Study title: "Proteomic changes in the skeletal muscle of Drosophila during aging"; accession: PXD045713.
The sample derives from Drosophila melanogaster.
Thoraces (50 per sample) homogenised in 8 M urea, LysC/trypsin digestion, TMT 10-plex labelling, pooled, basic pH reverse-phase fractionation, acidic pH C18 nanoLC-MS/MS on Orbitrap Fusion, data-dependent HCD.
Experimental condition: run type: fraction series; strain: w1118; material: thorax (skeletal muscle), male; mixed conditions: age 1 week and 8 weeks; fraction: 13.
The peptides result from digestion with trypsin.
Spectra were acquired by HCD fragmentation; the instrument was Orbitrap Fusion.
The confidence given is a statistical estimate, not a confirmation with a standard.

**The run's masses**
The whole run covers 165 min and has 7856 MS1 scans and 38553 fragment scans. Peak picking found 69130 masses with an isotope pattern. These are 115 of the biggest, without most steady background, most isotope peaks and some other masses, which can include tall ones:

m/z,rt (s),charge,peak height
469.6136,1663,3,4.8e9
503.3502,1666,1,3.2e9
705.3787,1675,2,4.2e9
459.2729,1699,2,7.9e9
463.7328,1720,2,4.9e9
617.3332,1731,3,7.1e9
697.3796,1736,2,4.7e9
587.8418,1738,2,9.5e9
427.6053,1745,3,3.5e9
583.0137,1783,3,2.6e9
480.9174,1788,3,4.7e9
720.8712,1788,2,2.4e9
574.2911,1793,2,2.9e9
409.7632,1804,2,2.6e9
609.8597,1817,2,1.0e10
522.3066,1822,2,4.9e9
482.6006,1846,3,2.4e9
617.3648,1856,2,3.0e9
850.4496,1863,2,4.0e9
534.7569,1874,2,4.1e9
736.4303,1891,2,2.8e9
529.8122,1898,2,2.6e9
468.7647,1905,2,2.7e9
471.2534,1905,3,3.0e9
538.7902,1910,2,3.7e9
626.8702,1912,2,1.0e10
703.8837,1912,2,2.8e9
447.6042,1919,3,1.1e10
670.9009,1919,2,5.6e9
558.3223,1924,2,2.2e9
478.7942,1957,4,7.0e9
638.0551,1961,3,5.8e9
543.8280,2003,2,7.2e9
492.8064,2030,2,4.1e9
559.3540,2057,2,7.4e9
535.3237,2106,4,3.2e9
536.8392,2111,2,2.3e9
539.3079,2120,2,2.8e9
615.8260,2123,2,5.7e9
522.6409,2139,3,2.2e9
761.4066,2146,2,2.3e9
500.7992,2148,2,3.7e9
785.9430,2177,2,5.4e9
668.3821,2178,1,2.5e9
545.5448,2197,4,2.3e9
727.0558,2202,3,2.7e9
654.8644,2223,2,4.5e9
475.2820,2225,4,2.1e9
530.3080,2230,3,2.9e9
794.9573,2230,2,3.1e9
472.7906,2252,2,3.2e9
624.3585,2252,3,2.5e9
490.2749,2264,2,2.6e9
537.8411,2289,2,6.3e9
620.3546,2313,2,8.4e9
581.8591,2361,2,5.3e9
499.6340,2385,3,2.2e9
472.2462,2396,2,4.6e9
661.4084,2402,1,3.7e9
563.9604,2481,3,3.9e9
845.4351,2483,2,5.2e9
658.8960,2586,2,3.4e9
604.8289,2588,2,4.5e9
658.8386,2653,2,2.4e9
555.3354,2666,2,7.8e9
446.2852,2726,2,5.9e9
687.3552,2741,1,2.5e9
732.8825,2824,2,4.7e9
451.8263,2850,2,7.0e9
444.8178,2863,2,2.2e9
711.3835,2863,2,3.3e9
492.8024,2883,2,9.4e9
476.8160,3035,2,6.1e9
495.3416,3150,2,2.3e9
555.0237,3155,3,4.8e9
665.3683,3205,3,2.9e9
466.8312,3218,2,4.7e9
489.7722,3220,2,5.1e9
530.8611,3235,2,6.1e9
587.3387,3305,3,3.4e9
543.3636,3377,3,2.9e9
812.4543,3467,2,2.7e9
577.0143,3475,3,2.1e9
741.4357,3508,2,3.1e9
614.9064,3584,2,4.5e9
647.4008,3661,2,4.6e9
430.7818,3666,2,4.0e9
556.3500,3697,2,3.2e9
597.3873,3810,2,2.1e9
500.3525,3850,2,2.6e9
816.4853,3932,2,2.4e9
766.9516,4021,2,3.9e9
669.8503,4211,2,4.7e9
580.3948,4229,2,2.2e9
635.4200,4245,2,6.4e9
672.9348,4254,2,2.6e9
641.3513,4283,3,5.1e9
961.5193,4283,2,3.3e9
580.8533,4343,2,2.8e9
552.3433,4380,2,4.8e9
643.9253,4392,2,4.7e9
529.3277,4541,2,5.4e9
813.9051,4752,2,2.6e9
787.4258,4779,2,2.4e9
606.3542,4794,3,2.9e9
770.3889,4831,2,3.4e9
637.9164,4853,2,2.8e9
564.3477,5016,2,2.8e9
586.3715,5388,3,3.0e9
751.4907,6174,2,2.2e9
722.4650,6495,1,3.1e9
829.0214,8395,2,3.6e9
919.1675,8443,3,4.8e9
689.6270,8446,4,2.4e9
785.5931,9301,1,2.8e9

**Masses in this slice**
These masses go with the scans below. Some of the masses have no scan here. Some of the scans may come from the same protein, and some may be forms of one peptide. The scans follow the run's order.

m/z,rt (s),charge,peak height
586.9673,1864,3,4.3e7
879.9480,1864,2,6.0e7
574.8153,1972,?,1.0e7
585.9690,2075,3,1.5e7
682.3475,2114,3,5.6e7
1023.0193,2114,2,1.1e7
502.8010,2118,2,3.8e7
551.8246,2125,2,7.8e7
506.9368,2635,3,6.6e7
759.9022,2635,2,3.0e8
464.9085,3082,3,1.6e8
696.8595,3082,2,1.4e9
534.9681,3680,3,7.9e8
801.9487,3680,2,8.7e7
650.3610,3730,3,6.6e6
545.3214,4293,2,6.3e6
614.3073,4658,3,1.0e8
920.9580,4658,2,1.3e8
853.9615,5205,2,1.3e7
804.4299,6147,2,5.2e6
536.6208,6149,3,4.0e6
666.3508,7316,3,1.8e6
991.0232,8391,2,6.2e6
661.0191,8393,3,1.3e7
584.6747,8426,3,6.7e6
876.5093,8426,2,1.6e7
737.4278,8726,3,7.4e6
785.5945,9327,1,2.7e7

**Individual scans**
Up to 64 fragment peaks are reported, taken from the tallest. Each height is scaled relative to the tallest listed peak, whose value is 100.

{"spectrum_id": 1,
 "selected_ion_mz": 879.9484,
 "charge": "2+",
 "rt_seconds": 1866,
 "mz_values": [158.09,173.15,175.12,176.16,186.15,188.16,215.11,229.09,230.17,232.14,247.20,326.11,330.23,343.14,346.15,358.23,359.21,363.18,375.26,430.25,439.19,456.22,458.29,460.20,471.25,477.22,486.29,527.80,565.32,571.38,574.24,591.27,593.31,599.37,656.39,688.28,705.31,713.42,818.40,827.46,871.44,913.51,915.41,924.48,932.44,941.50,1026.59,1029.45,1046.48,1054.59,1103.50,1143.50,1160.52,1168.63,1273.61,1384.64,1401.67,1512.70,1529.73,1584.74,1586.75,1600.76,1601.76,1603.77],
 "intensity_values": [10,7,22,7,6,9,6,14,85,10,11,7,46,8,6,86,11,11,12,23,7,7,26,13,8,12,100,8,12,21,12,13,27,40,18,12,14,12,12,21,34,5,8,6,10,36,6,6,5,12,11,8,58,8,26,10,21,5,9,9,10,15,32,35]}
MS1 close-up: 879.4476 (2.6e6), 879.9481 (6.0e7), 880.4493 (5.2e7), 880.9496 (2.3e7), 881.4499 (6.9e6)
Call: (tmt)-QQIGGNNLNNNMGR
Probability: 99%
Annotation:
  158.09 y1-NH3
  175.12 y1
  215.11 y2-NH3
  229.09 internal NN
  230.17 tag ion
  232.14 y2
  330.23 a1
  343.14 internal NNN
  346.15 y3-NH3
  358.23 b1
  363.18 y3
  456.22 internal NNLN
  458.29 a2
  460.20 y4-NH3
  477.22 y4
  486.29 b2
  571.38 a3
  574.24 y5-NH3
  591.27 y5
  599.37 b3
  656.39 b4
  688.28 y6-NH3
  705.31 y6
  713.42 b5
  818.40 y7
  827.46 b6
  871.44 parent-NH3^2
  913.51 a7
  915.41 y8-NH3
  924.48 b7-NH3
  932.44 y8
  941.50 b7
  1026.59 a8
  1029.45 y9-NH3
  1046.48 y9
  1054.59 b8
  1103.50 y10
  1143.50 y11-NH3
  1160.52 y11
  1168.63 b9
  1273.61 y12
  1384.64 y13-NH3
  1401.67 y13

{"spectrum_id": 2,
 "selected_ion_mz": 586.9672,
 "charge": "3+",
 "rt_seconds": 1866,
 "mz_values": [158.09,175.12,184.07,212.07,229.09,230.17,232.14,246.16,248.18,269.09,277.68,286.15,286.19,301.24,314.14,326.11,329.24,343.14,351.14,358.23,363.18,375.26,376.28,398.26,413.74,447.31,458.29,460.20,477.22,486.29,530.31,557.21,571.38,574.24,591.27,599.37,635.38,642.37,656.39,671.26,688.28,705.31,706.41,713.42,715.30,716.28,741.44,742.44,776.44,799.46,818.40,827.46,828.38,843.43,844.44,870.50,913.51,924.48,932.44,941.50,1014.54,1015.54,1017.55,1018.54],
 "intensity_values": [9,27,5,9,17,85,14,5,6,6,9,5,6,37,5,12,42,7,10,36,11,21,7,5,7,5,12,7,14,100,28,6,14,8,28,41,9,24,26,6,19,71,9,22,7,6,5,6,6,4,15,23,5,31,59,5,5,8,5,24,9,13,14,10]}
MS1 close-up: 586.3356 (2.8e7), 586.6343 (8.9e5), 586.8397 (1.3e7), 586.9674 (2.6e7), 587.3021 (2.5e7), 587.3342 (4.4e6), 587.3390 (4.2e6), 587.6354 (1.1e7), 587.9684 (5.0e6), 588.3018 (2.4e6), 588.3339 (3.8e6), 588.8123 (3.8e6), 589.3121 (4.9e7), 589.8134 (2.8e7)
The same neutral mass as scan 1, at another charge and at about the same time. Shared peaks include scan 1's y1, y2, y3, y4, y5, y6, y7 and y8.
Call: (tmt)-QQIGGNNLNNNMGR
Probability: 99%
Annotation:
  158.09 y1-NH3
  175.12 y1
  229.09 internal NN
  230.17 tag ion
  232.14 y2
  343.14 internal NNN
  358.23 b1
  363.18 y3
  458.29 a2
  460.20 y4-NH3
  477.22 y4
  486.29 b2
  571.38 a3
  574.24 y5-NH3
  591.27 y5
  599.37 b3
  656.39 b4
  688.28 y6-NH3
  705.31 y6
  713.42 b5
  799.46 a6
  818.40 y7
  827.46 b6
  913.51 a7
  924.48 b7-NH3
  932.44 y8
  941.50 b7

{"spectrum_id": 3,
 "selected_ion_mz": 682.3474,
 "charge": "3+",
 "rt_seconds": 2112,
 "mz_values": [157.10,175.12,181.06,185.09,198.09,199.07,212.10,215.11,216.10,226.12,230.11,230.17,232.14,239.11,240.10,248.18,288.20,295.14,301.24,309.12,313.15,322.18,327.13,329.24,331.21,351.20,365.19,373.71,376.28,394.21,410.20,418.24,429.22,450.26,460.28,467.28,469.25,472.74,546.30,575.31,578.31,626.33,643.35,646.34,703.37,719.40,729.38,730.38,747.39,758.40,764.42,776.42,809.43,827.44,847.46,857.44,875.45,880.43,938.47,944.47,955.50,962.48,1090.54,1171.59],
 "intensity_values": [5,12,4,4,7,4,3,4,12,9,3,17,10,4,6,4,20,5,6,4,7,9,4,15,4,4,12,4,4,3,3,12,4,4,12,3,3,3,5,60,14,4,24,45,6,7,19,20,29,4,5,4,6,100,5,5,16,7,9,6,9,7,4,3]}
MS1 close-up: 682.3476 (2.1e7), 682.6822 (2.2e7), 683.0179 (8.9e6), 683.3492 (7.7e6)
Call: (tmt)-VMDATQSQQPSPQSVGR
Probability: 99%
Annotation:
  157.10 internal VG
  175.12 y1
  185.09 internal PS
  198.09 internal QS-H2O
  212.10 internal TQ-H2O
  215.11 y2-NH3
  216.10 internal QS
  226.12 internal QP
  230.11 internal TQ
  230.17 tag ion
  232.14 y2
  295.14 internal QPS-H2O
  301.24 a1
  313.15 internal QPS
  322.18 y6^2
  329.24 b1
  331.21 y3
  410.20 internal QPSP
  418.24 y4
  460.28 b2
  469.25 y9-H2O^2
  546.30 y5
  575.31 b3
  626.33 y6-NH3
  643.35 y6
  646.34 b4
  719.40 a5
  729.38 b5-H2O
  730.38 y7
  747.39 b5
  809.43 y8-H2O
  827.44 y8
  847.46 a6
  857.44 b6-H2O
  875.45 b6
  938.47 y9-NH3
  944.47 b7-H2O
  955.50 y9
  962.48 b7
  1090.54 b8

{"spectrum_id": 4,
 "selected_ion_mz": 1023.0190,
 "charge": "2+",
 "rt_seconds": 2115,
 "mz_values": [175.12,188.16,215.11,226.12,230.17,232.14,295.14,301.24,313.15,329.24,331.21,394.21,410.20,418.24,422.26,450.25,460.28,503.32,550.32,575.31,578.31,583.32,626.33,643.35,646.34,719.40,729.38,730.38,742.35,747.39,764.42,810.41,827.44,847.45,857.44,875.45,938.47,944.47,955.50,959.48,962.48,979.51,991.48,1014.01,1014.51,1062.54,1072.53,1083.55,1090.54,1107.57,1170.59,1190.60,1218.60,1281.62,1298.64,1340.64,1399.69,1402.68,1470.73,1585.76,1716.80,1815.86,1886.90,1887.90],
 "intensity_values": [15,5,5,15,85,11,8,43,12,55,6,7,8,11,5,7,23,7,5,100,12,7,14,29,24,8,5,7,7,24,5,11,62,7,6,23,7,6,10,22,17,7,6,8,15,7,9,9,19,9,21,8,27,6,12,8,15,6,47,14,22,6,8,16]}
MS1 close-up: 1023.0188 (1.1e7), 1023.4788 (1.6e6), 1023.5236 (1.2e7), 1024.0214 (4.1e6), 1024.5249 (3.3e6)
Same neutral mass as scan 3, in a different charge state and at about the same time. Shared peaks include that scan's y1, y2, y3, y4, y6, y7, y8 and y9.
Call: (tmt)-VMDATQSQQPSPQSVGR
Probability: 99%
Annotation:
  175.12 y1
  215.11 y2-NH3
  226.12 internal QP
  230.17 tag ion
  232.14 y2
  295.14 internal QPS-H2O
  301.24 a1
  313.15 internal QPS
  329.24 b1
  331.21 y3
  410.20 internal QPSP
  418.24 y4
  460.28 b2
  575.31 b3
  626.33 y6-NH3
  643.35 y6
  646.34 b4
  719.40 a5
  729.38 b5-H2O
  730.38 y7
  747.39 b5
  810.41 y8-NH3
  827.44 y8
  847.45 a6
  857.44 b6-H2O
  875.45 b6
  938.47 y9-NH3
  944.47 b7-H2O
  955.50 y9
  962.48 b7
  1014.01 parent-H2O^2
  1014.51 parent-NH3^2
  1062.54 a8
  1072.53 b8-H2O
  1083.55 y10
  1090.54 b8
  1170.59 y11
  1190.60 a9
  1218.60 b9
  1281.62 y12-NH3
  1298.64 y12
  1399.69 y13
  1402.68 b11
  1470.73 y14
  1585.76 y15
  1716.80 y16

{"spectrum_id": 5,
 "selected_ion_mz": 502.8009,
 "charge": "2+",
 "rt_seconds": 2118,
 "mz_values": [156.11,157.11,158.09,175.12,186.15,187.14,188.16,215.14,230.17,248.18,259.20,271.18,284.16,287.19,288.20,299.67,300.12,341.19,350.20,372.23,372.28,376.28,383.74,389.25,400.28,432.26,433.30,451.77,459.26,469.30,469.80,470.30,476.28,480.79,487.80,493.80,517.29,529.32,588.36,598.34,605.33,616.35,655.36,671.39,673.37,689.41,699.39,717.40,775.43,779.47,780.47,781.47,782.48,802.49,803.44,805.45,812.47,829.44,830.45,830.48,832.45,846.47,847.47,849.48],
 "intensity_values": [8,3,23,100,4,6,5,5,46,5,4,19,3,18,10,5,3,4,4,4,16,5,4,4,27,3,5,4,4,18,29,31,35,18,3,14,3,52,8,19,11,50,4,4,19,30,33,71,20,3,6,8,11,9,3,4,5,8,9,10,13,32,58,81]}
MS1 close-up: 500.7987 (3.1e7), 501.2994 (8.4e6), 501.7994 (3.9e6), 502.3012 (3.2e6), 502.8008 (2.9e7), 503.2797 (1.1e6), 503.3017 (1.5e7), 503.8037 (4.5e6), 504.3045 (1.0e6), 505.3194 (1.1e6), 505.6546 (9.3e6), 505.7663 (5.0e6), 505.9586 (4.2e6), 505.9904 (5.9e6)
Call: (tmt)-GIESTLR
Probability: 99%
Annotation:
  157.11 y1-H2O
  158.09 y1-NH3
  175.12 y1
  187.14 internal TL-CO
  215.14 internal TL
  230.17 tag ion
  259.20 a1
  271.18 y2-NH3
  287.19 b1
  288.20 y2
  372.23 y3-NH3
  372.28 a2
  389.25 y3
  400.28 b2
  459.26 y4-NH3
  476.28 y4
  493.80 parent-H2O^2
  529.32 b3
  588.36 a4
  598.34 b4-H2O
  605.33 y5
  616.35 b4
  689.41 a5
  699.39 b5-H2O
  717.40 b5
  802.49 a6
  812.47 b6-H2O
  830.48 b6

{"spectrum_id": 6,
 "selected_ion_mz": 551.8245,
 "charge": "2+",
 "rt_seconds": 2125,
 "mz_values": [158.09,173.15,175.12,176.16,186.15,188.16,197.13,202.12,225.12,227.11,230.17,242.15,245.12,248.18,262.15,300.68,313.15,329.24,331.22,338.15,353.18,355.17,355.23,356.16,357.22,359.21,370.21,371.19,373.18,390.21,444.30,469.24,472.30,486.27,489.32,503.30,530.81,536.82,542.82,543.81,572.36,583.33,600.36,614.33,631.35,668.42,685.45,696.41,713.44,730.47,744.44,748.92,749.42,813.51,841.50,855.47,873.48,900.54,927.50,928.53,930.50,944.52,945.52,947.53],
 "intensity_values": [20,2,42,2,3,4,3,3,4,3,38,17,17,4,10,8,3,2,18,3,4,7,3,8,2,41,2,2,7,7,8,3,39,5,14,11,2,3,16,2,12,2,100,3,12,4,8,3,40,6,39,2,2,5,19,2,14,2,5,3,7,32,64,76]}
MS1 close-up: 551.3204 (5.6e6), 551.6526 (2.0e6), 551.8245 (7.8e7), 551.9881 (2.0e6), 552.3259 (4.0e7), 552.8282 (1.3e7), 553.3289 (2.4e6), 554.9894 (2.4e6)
Call: (tmt)-ELQLQSR
Probability: 99%
Annotation:
  158.09 y1-NH3
  175.12 y1
  230.17 tag ion
  242.15 internal LQ
  245.12 y2-NH3
  262.15 y2
  331.22 a1
  355.23 internal LQL
  359.21 b1
  370.21 internal QLQ
  373.18 y3-NH3
  390.21 y3
  444.30 a2
  472.30 b2
  486.27 y4-NH3
  503.30 y4
  542.82 parent-H2O^2
  572.36 a3
  583.33 b3-NH3
  600.36 b3
  614.33 y5-NH3
  631.35 y5
  685.45 a4
  696.41 b4-NH3
  713.44 b4
  744.44 y6
  813.51 a5
  841.50 b5
  900.54 a6
  928.53 b6

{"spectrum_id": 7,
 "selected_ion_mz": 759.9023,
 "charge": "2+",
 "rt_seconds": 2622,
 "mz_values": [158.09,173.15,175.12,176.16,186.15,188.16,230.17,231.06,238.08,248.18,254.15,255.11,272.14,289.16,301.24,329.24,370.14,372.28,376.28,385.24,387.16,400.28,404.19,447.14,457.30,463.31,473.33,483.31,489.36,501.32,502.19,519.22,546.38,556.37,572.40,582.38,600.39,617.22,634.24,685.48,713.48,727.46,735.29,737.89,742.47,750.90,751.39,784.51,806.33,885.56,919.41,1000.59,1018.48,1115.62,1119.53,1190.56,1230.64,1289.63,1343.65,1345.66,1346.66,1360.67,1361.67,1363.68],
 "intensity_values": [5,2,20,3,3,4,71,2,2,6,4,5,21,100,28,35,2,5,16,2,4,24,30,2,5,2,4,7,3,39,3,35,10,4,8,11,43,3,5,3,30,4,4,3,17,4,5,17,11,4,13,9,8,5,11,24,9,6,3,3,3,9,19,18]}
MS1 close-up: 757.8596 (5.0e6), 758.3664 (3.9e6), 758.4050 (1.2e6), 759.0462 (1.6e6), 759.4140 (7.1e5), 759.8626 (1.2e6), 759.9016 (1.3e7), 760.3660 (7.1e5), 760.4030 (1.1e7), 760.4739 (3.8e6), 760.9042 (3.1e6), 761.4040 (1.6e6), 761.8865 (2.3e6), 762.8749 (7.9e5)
Call: (tmt)-VATVIATDDDNR
Probability: 99%
Annotation:
  158.09 y1-NH3
  175.12 y1
  230.17 tag ion
  231.06 internal DD
  272.14 y2-NH3
  289.16 y2
  301.24 a1
  329.24 b1
  372.28 a2
  385.24 internal ATVI
  387.16 y3-NH3
  400.28 b2
  404.19 y3
  447.14 internal TDDD
  473.33 a3
  483.31 b3-H2O
  501.32 b3
  502.19 y4-NH3
  519.22 y4
  572.40 a4
  582.38 b4-H2O
  600.39 b4
  617.22 y5-NH3
  634.24 y5
  685.48 a5
  713.48 b5
  735.29 y6
  750.90 parent-H2O^2
  751.39 parent-NH3^2
  784.51 b6
  806.33 y7
  885.56 b7
  919.41 y8
  1000.59 b8
  1018.48 y9
  1115.62 b9
  1119.53 y10
  1190.56 y11
  1230.64 b10

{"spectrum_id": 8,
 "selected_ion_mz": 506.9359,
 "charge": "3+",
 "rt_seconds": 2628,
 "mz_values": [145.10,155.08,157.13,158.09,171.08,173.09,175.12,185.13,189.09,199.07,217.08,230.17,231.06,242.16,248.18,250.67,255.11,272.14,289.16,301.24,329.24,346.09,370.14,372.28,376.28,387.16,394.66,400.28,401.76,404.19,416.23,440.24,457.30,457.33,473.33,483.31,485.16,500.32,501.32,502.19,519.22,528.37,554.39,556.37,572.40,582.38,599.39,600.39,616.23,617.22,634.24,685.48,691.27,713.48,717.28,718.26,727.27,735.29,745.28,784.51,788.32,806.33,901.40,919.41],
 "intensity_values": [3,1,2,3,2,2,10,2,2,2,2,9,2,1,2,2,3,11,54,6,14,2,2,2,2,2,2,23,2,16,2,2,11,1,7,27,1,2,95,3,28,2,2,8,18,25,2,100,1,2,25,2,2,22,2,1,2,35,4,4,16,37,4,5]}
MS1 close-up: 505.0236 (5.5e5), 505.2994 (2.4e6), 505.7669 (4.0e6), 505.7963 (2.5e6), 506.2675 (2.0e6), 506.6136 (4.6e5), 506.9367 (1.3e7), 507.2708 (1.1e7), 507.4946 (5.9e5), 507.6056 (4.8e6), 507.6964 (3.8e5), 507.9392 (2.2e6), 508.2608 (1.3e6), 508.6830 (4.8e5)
The same neutral mass as scan 7, at another charge and at about the same time. The peaks in common include scan 7's y1, y2, y3, y4, y5, y6, y7 and y8.
Call: (tmt)-VATVIATDDDNR
Probability: 99%
Annotation:
  145.10 internal AT-CO
  155.08 internal AT-H2O
  157.13 internal IA-CO
  158.09 y1-NH3
  173.09 internal AT
  175.12 y1
  185.13 internal IA
  189.09 internal TD-CO
  199.07 internal TD-H2O
  217.08 internal TD
  230.17 tag ion
  231.06 internal DD
  272.14 y2-NH3
  289.16 y2
  301.24 a1
  329.24 b1
  346.09 internal DDD
  372.28 a2
  387.16 y3-NH3
  394.66 y7-H2O^2
  400.28 b2
  404.19 y3
  473.33 a3
  483.31 b3-H2O
  501.32 b3
  502.19 y4-NH3
  519.22 y4
  572.40 a4
  582.38 b4-H2O
  600.39 b4
  616.23 y5-H2O
  617.22 y5-NH3
  634.24 y5
  685.48 a5
  713.48 b5
  717.28 y6-H2O
  718.26 y6-NH3
  735.29 y6
  784.51 b6
  788.32 y7-H2O
  806.33 y7
  901.40 y8-H2O
  919.41 y8

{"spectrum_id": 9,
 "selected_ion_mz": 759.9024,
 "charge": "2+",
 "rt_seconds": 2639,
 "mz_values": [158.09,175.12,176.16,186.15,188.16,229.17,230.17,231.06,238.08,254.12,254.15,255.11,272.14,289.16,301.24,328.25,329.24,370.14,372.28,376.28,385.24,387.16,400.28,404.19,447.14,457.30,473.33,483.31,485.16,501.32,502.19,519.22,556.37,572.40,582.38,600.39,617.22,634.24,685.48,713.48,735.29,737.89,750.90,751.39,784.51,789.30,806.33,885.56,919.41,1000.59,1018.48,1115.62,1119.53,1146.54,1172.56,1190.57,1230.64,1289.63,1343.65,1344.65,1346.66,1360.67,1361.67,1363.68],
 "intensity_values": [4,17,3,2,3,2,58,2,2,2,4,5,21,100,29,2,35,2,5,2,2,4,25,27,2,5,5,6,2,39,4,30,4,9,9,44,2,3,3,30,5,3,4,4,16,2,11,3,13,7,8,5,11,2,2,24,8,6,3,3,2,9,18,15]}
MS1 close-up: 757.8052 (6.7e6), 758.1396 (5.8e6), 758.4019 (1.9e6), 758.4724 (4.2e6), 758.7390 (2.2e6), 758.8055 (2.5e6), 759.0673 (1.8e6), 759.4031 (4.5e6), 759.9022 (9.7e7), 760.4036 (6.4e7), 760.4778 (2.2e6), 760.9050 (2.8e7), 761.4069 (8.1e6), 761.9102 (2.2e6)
The same precursor as scan 7 and at about the same time. The peaks in common include that scan's y4, y5, y6, y7, y8, y9, y10 and y11.
Call: (tmt)-VATVIATDDDNR
Probability: 99%
Annotation:
  158.09 y1-NH3
  175.12 y1
  230.17 tag ion
  231.06 internal DD
  272.14 y2-NH3
  289.16 y2
  301.24 a1
  329.24 b1
  372.28 a2
  385.24 internal ATVI
  387.16 y3-NH3
  400.28 b2
  404.19 y3
  447.14 internal TDDD
  473.33 a3
  483.31 b3-H2O
  501.32 b3
  502.19 y4-NH3
  519.22 y4
  572.40 a4
  582.38 b4-H2O
  600.39 b4
  617.22 y5-NH3
  634.24 y5
  685.48 a5
  713.48 b5
  735.29 y6
  750.90 parent-H2O^2
  751.39 parent-NH3^2
  784.51 b6
  789.30 y7-NH3
  806.33 y7
  885.56 b7
  919.41 y8
  1000.59 b8
  1018.48 y9
  1115.62 b9
  1119.53 y10
  1172.56 y11-H2O
  1190.57 y11
  1230.64 b10

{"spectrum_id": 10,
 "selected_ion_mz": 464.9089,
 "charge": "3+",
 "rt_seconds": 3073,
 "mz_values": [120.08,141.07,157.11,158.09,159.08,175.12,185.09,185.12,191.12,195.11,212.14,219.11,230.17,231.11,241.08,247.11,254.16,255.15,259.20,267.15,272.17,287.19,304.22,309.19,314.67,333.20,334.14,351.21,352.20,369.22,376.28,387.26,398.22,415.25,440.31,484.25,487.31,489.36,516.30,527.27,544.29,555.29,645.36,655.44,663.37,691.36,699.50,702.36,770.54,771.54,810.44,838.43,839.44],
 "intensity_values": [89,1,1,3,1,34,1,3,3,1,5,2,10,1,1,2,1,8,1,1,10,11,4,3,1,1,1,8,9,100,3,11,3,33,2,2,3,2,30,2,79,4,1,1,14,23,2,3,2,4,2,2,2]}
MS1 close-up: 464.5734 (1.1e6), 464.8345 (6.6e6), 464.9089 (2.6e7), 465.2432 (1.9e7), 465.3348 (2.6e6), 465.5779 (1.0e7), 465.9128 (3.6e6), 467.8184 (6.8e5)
Call: (tmt)-GQEFFADPPR
Probability: 99%
Annotation:
  120.08 imm. F
  157.11 y1-H2O
  158.09 y1-NH3
  175.12 y1
  185.12 y3^2
  191.12 internal FA-CO
  195.11 internal PP
  219.11 internal FA
  230.17 tag ion
  254.16 y2-H2O
  255.15 y2-NH3
  259.20 a1
  272.17 y2
  287.19 b1
  334.14 internal FAD
  351.21 y3-H2O
  352.20 y3-NH3
  369.22 y3
  387.26 a2
  398.22 b2-NH3
  415.25 b2
  484.25 y4
  516.30 a3
  527.27 b3-NH3
  544.29 b3
  555.29 y5
  663.37 a4
  691.36 b4
  702.36 y6
  810.44 a5
  838.43 b5
  839.44 b5 isotope

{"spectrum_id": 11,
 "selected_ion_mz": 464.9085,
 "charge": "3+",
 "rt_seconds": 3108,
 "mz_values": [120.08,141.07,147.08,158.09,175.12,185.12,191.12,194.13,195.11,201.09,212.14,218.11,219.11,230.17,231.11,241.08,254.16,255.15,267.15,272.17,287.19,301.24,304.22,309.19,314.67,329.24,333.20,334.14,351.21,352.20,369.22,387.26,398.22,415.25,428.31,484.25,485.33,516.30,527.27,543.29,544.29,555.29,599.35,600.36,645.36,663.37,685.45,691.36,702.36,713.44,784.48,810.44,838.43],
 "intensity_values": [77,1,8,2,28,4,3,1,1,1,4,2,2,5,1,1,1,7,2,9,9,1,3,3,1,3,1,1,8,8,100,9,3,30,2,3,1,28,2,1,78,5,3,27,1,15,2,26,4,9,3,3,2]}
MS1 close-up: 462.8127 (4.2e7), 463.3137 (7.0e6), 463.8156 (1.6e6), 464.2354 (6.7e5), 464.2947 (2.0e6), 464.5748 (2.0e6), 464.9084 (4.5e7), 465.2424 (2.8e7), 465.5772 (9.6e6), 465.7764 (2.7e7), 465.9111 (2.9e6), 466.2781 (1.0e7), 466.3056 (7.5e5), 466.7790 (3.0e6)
Same precursor as scan 10. Recurring here: that scan's b5, y1, y2, y3, y3^2, y4, y5 and y6.
Call: (tmt)-GQEFFADPPR
Probability: 99%
Annotation:
  120.08 imm. F
  158.09 y1-NH3
  175.12 y1
  185.12 y3^2
  191.12 internal FA-CO
  195.11 internal PP
  219.11 internal FA
  230.17 tag ion
  254.16 y2-H2O
  255.15 y2-NH3
  272.17 y2
  287.19 b1
  334.14 internal FAD
  351.21 y3-H2O
  352.20 y3-NH3
  369.22 y3
  387.26 a2
  398.22 b2-NH3
  415.25 b2
  484.25 y4
  516.30 a3
  527.27 b3-NH3
  544.29 b3
  555.29 y5
  663.37 a4
  691.36 b4
  702.36 y6
  810.44 a5
  838.43 b5

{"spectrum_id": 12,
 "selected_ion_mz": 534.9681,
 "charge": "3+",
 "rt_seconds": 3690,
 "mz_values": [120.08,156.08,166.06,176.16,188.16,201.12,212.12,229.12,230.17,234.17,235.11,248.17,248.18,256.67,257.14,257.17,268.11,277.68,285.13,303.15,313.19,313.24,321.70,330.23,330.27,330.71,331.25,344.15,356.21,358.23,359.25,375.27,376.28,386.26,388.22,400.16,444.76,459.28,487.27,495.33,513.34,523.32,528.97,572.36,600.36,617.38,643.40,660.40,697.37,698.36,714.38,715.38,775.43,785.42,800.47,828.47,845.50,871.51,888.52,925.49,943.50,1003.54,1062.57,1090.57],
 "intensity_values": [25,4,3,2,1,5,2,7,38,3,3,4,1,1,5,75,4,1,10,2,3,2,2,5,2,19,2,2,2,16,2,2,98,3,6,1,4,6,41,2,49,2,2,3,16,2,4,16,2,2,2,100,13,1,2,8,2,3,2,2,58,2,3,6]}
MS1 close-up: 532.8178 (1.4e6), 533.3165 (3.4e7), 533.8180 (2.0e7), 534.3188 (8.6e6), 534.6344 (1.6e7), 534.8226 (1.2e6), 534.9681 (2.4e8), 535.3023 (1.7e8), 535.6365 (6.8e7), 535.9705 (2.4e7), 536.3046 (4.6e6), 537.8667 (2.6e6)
Call: (tmt)-QELDIDFHK(tmt)
Probability: 99%
Annotation:
  120.08 imm. F
  201.12 internal LD-CO
  229.12 internal LD
  230.17 tag ion
  257.14 internal FH-CO
  257.17 y2^2
  285.13 internal FH
  330.23 a1
  330.71 y3^2
  344.15 internal DID
  358.23 b1
  359.25 y1-NH3
  376.28 y1
  388.22 y4^2
  400.16 internal DFH
  444.76 y5^2
  459.28 a2
  487.27 b2
  495.33 y2-H2O
  513.34 y2
  528.97 parent-H2O^3
  572.36 a3
  600.36 b3
  660.40 y3
  697.37 b4-H2O
  698.36 b4-NH3
  715.38 b4
  775.43 y4
  800.47 a5
  828.47 b5
  888.52 y5
  925.49 b6-H2O
  943.50 b6
  1003.54 y6
  1062.57 a7
  1090.57 b7

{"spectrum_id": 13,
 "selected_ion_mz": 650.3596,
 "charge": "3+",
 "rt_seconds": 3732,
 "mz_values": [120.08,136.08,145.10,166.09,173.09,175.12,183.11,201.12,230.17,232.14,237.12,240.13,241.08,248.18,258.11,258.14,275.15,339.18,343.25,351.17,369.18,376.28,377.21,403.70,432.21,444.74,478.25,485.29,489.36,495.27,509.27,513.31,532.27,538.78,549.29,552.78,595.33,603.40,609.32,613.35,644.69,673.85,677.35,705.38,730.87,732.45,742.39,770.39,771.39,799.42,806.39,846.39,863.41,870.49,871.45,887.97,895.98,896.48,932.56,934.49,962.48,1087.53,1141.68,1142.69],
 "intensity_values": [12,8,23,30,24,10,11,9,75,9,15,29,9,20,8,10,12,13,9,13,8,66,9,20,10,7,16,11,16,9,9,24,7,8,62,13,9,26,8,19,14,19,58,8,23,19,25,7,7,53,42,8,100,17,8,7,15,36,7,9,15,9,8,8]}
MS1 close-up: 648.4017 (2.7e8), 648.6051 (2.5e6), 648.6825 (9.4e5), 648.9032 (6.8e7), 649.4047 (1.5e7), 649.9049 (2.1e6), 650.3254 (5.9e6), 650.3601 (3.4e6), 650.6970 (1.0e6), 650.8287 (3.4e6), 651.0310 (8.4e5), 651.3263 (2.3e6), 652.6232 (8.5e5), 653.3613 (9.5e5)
Call: (tmt)-LMREEESLENIK(tmt)
Probability: 90%
Annotation:
  230.17 tag ion
  343.25 b1
  376.28 y1
  444.74 b5^2
  489.36 y2
  509.27 b6^2
  552.78 b7^2
  603.40 y3
  609.32 b8^2
  644.69 parent-NH3^3
  673.85 b9^2
  730.87 b10^2
  732.45 y4
  871.45 b5-NH3
  932.56 y6
  1087.53 b7-NH3

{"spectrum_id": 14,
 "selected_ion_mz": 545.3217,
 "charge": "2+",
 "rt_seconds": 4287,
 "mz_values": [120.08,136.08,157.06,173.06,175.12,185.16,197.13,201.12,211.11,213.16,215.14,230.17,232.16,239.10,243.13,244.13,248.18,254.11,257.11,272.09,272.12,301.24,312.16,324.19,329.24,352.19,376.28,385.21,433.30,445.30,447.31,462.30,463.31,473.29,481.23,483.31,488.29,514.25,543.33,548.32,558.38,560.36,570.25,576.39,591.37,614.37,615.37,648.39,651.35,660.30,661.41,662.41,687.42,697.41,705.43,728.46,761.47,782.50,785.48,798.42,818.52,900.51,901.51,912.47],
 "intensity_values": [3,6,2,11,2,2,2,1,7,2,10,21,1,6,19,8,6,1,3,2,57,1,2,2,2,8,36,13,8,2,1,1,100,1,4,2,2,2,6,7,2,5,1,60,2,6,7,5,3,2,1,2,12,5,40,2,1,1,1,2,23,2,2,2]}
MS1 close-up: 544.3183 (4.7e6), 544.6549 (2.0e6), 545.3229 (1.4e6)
Call: (ac)-TQLEISK(tmt)
Probability: 99%
Annotation:
  201.12 internal IS
  215.14 internal LE-CO
  230.17 tag ion
  243.13 internal LE
  244.13 a2
  254.11 b2-H2O
  272.12 b2
  376.28 y1
  385.21 b3
  445.30 y2-H2O
  463.31 y2
  514.25 b4
  558.38 y3-H2O
  576.39 y3
  687.42 y4-H2O
  705.43 y4
  818.52 y5

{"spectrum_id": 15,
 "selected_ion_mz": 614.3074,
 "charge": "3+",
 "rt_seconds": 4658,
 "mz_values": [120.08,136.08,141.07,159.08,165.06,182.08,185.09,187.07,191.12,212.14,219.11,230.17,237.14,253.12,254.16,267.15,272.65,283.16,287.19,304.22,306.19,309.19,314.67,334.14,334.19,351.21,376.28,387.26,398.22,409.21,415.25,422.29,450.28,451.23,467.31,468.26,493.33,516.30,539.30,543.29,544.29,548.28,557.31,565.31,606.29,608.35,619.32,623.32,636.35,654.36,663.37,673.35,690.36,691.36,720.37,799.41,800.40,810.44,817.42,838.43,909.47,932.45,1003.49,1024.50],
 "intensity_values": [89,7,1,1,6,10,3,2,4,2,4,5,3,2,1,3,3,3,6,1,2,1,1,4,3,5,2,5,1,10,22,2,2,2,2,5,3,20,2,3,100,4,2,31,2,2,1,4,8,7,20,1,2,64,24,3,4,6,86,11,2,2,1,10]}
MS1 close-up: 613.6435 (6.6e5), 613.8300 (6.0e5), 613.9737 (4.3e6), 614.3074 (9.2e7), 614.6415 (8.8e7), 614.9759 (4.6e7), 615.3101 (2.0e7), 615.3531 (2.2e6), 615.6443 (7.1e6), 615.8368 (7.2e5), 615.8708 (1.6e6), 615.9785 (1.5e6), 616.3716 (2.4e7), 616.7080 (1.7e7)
Against scan 10, this peptide measures about 448.20 Da heavier. Recurring here: that scan's b1, b2, b3, b4 and b5. Moved by the same mass, divided by the ion's charge: scan 10's y1 to 623.32 (y5 here), y2 to 720.37 (y6 here), y3 to 817.42 (y7 here), y3^2 to 409.21 (y7^2 here), y4 to 932.45 (y8 here).
Call: (tmt)-GQEFFADPPRVDAY
Probability: 99%
Annotation:
  120.08 imm. F
  136.08 imm. Y
  159.08 internal AD-CO
  182.08 y1
  187.07 internal AD
  191.12 internal FA-CO
  219.11 internal FA
  230.17 tag ion
  253.12 y2
  254.16 internal PR
  287.19 b1
  334.14 internal FAD
  351.21 internal PPR
  387.26 a2
  398.22 b2-NH3
  409.21 y7^2
  415.25 b2
  450.28 internal PPRV
  468.26 internal PRVD
  516.30 a3
  539.30 internal PRVDA
  544.29 b3
  565.31 internal PPRVD
  606.29 y5-NH3
  623.32 y5
  636.35 internal PPRVDA
  663.37 a4
  673.35 b4-H2O
  691.36 b4
  720.37 y6
  799.41 y7-H2O
  800.40 y7-NH3
  810.44 a5
  817.42 y7
  838.43 b5
  909.47 b6
  932.45 y8
  1003.49 y9
  1024.50 b7

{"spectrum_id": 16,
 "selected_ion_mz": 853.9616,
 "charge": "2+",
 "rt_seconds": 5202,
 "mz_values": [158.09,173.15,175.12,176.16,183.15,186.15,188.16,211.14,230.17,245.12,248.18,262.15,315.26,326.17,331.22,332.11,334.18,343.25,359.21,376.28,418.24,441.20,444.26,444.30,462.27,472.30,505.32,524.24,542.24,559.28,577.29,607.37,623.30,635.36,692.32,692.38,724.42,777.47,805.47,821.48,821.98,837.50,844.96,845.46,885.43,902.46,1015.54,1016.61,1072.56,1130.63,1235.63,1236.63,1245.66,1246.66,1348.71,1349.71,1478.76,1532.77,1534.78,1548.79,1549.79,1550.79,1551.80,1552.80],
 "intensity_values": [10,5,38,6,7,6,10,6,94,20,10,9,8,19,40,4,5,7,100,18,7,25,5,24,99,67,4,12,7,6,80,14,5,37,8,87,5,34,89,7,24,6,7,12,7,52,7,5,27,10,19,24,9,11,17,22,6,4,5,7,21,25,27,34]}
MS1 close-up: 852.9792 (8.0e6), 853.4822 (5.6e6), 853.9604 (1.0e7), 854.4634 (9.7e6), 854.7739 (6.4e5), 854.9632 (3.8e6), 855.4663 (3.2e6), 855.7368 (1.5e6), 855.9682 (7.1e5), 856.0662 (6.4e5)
Call: (tmt)-ELYGLPLDDTVSR
Probability: 99%
Annotation:
  158.09 y1-NH3
  175.12 y1
  183.15 internal LP-CO
  211.14 internal LP
  230.17 tag ion
  245.12 y2-NH3
  262.15 y2
  326.17 internal PLD
  331.22 a1
  332.11 internal DDT
  334.18 internal LYG
  359.21 b1
  441.20 internal PLDD
  444.26 y4-H2O
  444.30 a2
  462.27 y4
  472.30 b2
  542.24 internal PLDDT
  559.28 y5-H2O
  577.29 y5
  607.37 a3
  635.36 b3
  692.32 y6
  692.38 b4
  777.47 a5
  805.47 b5
  844.96 parent-H2O^2
  845.46 parent-H2O^2 isotope
  885.43 y8-NH3
  902.46 y8
  1015.54 y9
  1072.56 y10
  1130.63 b8
  1235.63 y11
  1236.63 y11 isotope
  1245.66 b9
  1246.66 b9 isotope
  1348.71 y12
  1349.71 y12 isotope

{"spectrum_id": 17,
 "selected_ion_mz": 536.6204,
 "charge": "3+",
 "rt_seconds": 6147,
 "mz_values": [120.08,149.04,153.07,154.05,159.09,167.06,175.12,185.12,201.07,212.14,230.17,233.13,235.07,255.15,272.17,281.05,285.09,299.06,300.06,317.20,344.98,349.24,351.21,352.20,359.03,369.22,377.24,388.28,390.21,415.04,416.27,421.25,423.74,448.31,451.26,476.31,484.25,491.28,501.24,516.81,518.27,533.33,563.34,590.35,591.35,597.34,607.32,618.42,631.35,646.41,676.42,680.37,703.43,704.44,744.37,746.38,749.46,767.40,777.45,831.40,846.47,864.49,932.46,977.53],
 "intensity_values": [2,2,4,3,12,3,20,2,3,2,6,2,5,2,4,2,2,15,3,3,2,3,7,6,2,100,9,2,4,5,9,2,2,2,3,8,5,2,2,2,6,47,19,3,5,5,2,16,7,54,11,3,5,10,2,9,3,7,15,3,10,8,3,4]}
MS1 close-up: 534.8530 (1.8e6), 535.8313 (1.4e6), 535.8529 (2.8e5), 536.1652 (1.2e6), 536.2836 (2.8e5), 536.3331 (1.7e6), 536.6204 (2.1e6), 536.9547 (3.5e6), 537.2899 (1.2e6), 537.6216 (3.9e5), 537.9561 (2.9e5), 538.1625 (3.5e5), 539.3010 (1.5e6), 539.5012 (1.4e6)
Call: (tmt)-FVGLMSM(ox)IDPPR
Probability: 99%
Annotation:
  120.08 imm. F
  175.12 y1
  185.12 y3^2
  230.17 tag ion
  235.07 internal SM(ox)
  255.15 y2-NH3
  272.17 y2
  349.24 a1
  351.21 y3-H2O
  352.20 y3-NH3
  369.22 y3
  377.24 b1
  448.31 a2
  476.31 b2
  484.25 y4
  533.33 b3
  597.34 y5
  618.42 a4
  646.41 b4
  680.37 y6-CH4SO
  744.37 y6
  749.46 a5
  767.40 y7-CH4SO
  777.45 b5
  831.40 y7
  846.47 b6-H2O
  864.49 b6

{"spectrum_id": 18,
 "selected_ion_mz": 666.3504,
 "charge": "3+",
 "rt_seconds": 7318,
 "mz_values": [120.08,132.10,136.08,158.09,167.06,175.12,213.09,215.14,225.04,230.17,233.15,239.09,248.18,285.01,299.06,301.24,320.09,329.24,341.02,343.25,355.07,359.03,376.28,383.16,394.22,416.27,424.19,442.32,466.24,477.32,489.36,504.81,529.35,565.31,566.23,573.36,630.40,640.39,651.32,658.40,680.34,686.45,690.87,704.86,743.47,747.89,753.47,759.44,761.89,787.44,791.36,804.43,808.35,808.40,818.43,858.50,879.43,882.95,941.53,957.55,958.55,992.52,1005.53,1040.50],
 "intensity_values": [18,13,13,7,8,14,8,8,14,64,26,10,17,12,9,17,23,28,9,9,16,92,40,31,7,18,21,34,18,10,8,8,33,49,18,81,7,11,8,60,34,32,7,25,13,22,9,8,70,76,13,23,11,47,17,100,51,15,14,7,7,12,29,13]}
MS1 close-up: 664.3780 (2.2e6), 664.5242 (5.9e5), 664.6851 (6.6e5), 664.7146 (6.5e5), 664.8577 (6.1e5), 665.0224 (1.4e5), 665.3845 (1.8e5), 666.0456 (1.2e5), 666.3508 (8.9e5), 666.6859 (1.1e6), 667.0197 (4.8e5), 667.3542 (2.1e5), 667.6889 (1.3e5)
Call: (tmt)-VLMIGDM(ox)LAQDVSFGR
Probability: 99%
Annotation:
  120.08 imm. F
  158.09 y1-NH3
  175.12 y1
  230.17 tag ion
  301.24 a1
  320.09 internal GDM(ox)
  329.24 b1
  442.32 b2
  466.24 y4
  565.31 y5
  573.36 b3
  680.34 y6
  686.45 b4
  743.47 b5
  791.36 y7-NH3
  808.40 y7
  858.50 b6
  879.43 y8
  941.53 b7-CH4SO
  992.52 y9
  1005.53 b7

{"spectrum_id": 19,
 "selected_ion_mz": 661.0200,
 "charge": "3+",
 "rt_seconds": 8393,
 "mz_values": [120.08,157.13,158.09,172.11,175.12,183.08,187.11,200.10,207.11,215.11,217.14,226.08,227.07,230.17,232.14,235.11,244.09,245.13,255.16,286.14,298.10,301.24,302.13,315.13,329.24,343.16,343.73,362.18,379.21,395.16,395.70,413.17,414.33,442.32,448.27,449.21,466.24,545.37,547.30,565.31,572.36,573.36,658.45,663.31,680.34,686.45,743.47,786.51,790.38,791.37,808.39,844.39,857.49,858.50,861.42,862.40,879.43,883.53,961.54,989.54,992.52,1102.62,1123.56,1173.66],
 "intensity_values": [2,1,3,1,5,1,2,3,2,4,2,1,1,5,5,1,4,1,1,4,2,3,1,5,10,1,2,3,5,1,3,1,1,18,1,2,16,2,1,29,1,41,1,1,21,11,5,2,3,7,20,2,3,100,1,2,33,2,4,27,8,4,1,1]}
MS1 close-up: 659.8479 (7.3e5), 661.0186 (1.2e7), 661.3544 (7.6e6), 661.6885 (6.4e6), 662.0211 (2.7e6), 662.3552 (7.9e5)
Against scan 18, the neutral mass is about 15.99 Da lighter. Recurring here: that scan's b6, y1, y4, y5, y6, y7, y8 and y9. Moved by the same mass: that scan's b7 to 989.54.
Call: (tmt)-VLMIGDMLAQDVSFGR
Probability: 99%
Annotation:
  120.08 imm. F
  158.09 y1-NH3
  172.11 internal AQ-CO
  175.12 y1
  187.11 internal VS
  200.10 internal AQ
  207.11 internal SF-CO
  215.11 y2-NH3
  217.14 internal LM-CO
  230.17 tag ion
  232.14 y2
  235.11 internal SF
  244.09 internal QD
  245.13 internal LM
  286.14 internal IGD
  301.24 a1
  302.13 internal DVS
  315.13 internal AQD
  329.24 b1
  343.16 internal QDV
  362.18 y3-NH3
  379.21 y3
  395.70 y7-H2O^2
  414.33 a2
  442.32 b2
  449.21 y4-NH3
  466.24 y4
  545.37 a3
  547.30 y5-H2O
  565.31 y5
  573.36 b3
  658.45 a4
  663.31 y6-NH3
  680.34 y6
  686.45 b4
  743.47 b5
  790.38 y7-H2O
  791.37 y7-NH3
  808.39 y7
  858.50 b6
  861.42 y8-H2O
  862.40 y8-NH3
  879.43 y8
  961.54 a7
  989.54 b7
  992.52 y9
  1102.62 b8
  1123.56 y10
  1173.66 b9

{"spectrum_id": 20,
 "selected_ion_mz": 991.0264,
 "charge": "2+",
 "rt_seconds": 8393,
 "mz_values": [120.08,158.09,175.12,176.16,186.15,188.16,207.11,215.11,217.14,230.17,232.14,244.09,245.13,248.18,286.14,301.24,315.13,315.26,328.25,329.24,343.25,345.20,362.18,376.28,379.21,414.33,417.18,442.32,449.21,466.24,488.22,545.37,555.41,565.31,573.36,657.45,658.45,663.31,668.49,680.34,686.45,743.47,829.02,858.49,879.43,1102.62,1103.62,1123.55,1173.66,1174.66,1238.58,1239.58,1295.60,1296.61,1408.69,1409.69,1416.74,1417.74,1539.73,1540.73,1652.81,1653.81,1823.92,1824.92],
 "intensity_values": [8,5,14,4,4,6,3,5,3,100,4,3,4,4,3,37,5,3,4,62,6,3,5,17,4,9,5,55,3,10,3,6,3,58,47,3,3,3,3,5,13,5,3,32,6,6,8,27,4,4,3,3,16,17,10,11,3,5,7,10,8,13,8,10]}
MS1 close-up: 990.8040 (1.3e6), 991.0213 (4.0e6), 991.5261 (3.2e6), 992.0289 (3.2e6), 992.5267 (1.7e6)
Same neutral mass as scan 19, in a different charge state and at about the same time. Recurring here: that scan's y1, y2, y3, y4, y5, y6, y8 and y10.
Call: (tmt)-VLMIGDMLAQDVSFGR
Probability: 99%
Annotation:
  120.08 imm. F
  158.09 y1-NH3
  175.12 y1
  215.11 y2-NH3
  217.14 internal LM-CO
  230.17 tag ion
  232.14 y2
  244.09 internal QD
  245.13 internal LM
  286.14 internal IGD
  301.24 a1
  315.13 internal AQD
  329.24 b1
  362.18 y3-NH3
  379.21 y3
  414.33 a2
  417.18 internal MIGD
  442.32 b2
  449.21 y4-NH3
  466.24 y4
  545.37 a3
  565.31 y5
  573.36 b3
  658.45 a4
  663.31 y6-NH3
  680.34 y6
  686.45 b4
  743.47 b5
  858.49 b6
  879.43 y8
  1102.62 b8
  1103.62 b8 isotope
  1123.55 y10
  1173.66 b9
  1174.66 b9 isotope
  1238.58 y11
  1239.58 y11 isotope
  1295.60 y12
  1296.61 y12 isotope
  1408.69 y13
  1409.69 y13 isotope
  1416.74 b11
  1417.74 b11 isotope
  1539.73 y14
  1540.73 y14 isotope
  1652.81 y15
  1653.81 y15 isotope

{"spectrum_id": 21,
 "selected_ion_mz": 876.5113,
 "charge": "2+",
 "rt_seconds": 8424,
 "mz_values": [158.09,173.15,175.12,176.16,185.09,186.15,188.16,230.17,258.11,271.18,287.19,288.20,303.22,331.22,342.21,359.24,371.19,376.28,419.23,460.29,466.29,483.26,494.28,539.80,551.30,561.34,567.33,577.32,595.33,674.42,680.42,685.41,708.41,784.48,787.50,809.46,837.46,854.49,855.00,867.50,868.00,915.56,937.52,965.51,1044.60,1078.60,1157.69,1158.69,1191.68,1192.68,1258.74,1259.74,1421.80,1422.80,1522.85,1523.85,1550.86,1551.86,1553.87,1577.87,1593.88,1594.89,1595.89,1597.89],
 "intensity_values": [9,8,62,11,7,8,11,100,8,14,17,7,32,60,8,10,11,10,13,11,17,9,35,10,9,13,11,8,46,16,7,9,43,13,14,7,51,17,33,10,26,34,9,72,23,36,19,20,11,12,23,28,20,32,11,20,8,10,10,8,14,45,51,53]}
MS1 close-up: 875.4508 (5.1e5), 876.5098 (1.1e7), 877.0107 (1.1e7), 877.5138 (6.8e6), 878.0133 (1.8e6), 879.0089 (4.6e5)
Call: (tmt)-TYTLEQLLTTALR
Probability: 99%
Annotation:
  158.09 y1-NH3
  175.12 y1
  230.17 tag ion
  258.11 internal EQ
  271.18 y2-NH3
  288.20 y2
  303.22 a1
  331.22 b1
  342.21 y3-NH3
  359.24 y3
  371.19 internal LEQ
  460.29 y4
  466.29 a2
  494.28 b2
  561.34 y5
  567.33 a3
  577.32 b3-H2O
  595.33 b3
  674.42 y6
  680.42 a4
  708.41 b4
  787.50 y7
  809.46 a5
  837.46 b5
  867.50 parent-H2O^2
  915.56 y8
  937.52 a6
  965.51 b6
  1044.60 y9
  1078.60 b7
  1157.69 y10
  1158.69 y10 isotope
  1191.68 b8
  1192.68 b8 isotope
  1258.74 y11
  1259.74 y11 isotope
  1421.80 y12
  1422.80 y12 isotope

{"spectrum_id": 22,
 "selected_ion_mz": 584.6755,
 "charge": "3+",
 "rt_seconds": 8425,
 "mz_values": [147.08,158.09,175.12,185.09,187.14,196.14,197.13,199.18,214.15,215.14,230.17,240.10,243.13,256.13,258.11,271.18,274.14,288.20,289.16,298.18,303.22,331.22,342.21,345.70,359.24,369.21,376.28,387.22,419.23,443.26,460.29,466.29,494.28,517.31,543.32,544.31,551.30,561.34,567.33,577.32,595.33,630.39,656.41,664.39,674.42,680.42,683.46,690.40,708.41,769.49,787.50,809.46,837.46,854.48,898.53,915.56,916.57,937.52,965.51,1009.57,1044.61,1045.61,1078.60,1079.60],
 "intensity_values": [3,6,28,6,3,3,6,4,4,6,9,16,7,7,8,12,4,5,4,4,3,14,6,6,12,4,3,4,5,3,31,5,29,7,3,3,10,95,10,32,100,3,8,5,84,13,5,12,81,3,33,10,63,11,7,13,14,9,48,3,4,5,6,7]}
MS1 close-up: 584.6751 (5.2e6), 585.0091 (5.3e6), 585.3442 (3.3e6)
The same neutral mass as scan 21, in a different charge state and at about the same time. The peaks in common include scan 21's y2, y3, y4, y5, y6, y7, y8 and y9.
Call: (tmt)-TYTLEQLLTTALR
Probability: 99%
Annotation:
  158.09 y1-NH3
  175.12 y1
  187.14 internal TL-CO
  197.13 internal TL-H2O
  215.14 internal TL
  230.17 tag ion
  240.10 internal EQ-H2O
  243.13 internal LE
  256.13 internal TTA-H2O
  258.11 internal EQ
  271.18 y2-NH3
  274.14 internal TTA
  288.20 y2
  303.22 a1
  331.22 b1
  342.21 y3-NH3
  359.24 y3
  387.22 internal LTTA
  443.26 y4-NH3
  460.29 y4
  466.29 a2
  494.28 b2
  543.32 y5-H2O
  544.31 y5-NH3
  561.34 y5
  567.33 a3
  577.32 b3-H2O
  595.33 b3
  656.41 y6-H2O
  674.42 y6
  680.42 a4
  690.40 b4-H2O
  708.41 b4
  769.49 y7-H2O
  787.50 y7
  809.46 a5
  837.46 b5
  898.53 y8-NH3
  915.56 y8
  916.57 y8 isotope
  937.52 a6
  965.51 b6
  1044.61 y9
  1045.61 y9 isotope
  1078.60 b7
  1079.60 b7 isotope

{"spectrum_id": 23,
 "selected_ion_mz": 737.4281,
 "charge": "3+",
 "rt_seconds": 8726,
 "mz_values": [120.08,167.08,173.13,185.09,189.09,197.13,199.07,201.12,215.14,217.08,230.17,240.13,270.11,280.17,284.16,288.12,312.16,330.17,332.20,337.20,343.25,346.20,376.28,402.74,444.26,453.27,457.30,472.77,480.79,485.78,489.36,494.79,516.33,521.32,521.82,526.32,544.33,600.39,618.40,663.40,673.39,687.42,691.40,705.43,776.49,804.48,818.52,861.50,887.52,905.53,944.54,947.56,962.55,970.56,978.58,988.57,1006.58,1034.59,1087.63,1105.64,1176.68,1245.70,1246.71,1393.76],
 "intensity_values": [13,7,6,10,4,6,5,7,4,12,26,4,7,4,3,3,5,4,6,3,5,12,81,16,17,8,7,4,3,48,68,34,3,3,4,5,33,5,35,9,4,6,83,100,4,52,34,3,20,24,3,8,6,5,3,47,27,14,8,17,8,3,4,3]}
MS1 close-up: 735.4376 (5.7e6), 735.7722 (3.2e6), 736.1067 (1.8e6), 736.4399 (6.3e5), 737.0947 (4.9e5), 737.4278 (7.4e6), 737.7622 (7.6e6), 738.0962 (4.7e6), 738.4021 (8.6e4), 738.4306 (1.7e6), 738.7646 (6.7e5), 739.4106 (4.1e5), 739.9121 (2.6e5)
Call: (tmt)-LNSFLTTVASEISELK(tmt)
Probability: 99%
Annotation:
  120.08 imm. F
  173.13 internal TV-CO
  189.09 internal SE-CO
  197.13 internal LT-H2O
  199.07 internal SE-H2O
  201.12 internal TV
  215.14 internal LT
  217.08 internal SE
  230.17 tag ion
  270.11 internal ASE-H2O
  288.12 internal ASE
  312.16 internal SEI-H2O
  330.17 internal SEI
  343.25 b1
  376.28 y1
  457.30 b2
  489.36 y2
  516.33 a3
  526.32 b3-H2O
  544.33 b3
  600.39 y3-H2O
  618.40 y3
  663.40 a4
  673.39 b4-H2O
  687.42 y4-H2O
  691.40 b4
  705.43 y4
  776.49 a5
  804.48 b5
  818.52 y5
  887.52 b6-H2O
  905.53 b6
  947.56 y6
  978.58 a7
  988.57 b7-H2O
  1006.58 b7
  1034.59 y7
  1087.63 b8-H2O
  1105.64 b8
  1176.68 b9
  1245.70 b10-H2O
  1246.71 b10-H2O isotope

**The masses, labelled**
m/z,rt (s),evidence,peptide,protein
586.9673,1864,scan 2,(tmt)-QQIGGNNLNNNMGR,rin
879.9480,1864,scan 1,(tmt)-QQIGGNNLNNNMGR,rin
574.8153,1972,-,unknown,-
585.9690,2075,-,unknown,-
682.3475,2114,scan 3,(tmt)-VMDATQSQQPSPQSVGR,rin
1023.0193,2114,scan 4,(tmt)-VMDATQSQQPSPQSVGR,rin
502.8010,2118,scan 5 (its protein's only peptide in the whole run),(tmt)-GIESTLR,Adck1 (rests on one peptide)
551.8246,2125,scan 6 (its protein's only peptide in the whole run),(tmt)-ELQLQSR,CG8306 (rests on one peptide)
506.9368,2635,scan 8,(tmt)-VATVIATDDDNR,Atpalpha
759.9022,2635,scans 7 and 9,(tmt)-VATVIATDDDNR,Atpalpha
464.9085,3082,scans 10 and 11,(tmt)-GQEFFADPPR,ND-15
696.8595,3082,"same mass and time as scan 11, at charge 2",(tmt)-GQEFFADPPR,ND-15
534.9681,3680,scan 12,(tmt)-QELDIDFHK(tmt),Atpalpha
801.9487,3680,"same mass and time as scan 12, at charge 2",(tmt)-QELDIDFHK(tmt),Atpalpha
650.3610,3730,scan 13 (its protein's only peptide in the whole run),(tmt)-LMREEESLENIK(tmt),Dbp80 (rests on one peptide)
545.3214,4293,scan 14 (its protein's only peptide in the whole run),(ac)-TQLEISK(tmt),List (rests on one peptide)
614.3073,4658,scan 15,(tmt)-GQEFFADPPRVDAY,ND-15
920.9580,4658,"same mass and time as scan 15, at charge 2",(tmt)-GQEFFADPPRVDAY,ND-15
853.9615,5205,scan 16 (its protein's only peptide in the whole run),(tmt)-ELYGLPLDDTVSR,Dystroglycan 1 (A0A0C4DHF6) (rests on one peptide)
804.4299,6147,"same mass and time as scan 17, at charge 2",(tmt)-FVGLMSM(ox)IDPPR,Atpalpha
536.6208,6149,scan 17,(tmt)-FVGLMSM(ox)IDPPR,Atpalpha
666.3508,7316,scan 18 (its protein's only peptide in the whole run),(tmt)-VLMIGDM(ox)LAQDVSFGR,RE04130p (Q9VYT0) (rests on one peptide)
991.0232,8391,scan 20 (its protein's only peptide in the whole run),(tmt)-VLMIGDMLAQDVSFGR,RE04130p (Q9VYT0) (rests on one peptide)
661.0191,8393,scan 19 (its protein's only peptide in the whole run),(tmt)-VLMIGDMLAQDVSFGR,RE04130p (Q9VYT0) (rests on one peptide)
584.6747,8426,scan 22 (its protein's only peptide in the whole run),(tmt)-TYTLEQLLTTALR,Diacylglycerol kinase (A0A0B4KHZ4) (rests on one peptide)
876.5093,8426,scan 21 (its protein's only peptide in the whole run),(tmt)-TYTLEQLLTTALR,Diacylglycerol kinase (A0A0B4KHZ4) (rests on one peptide)
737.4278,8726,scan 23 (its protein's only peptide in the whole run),(tmt)-LNSFLTTVASEISELK(tmt),rad50 (rests on one peptide)
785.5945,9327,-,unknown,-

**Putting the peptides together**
- Scans 1, 2, 3 and 4: 2 peptides of Rasputin (rin, Q9NH72). These scans cover residues 2-18 and 591-604 of its 690 residues.
- Scans 7, 8, 9, 12 and 17: 3 peptides of Sodium/potassium-transporting ATPase subunit alpha (Atpalpha, P13607). These scans cover residues 17-28, 55-63 and 603-614 of its 1041 residues.
- Scans 10, 11 and 15: 2 peptides of GH23780p (ND-15, Q7K1C0). These scans cover residues 88-101 of its 101 residues.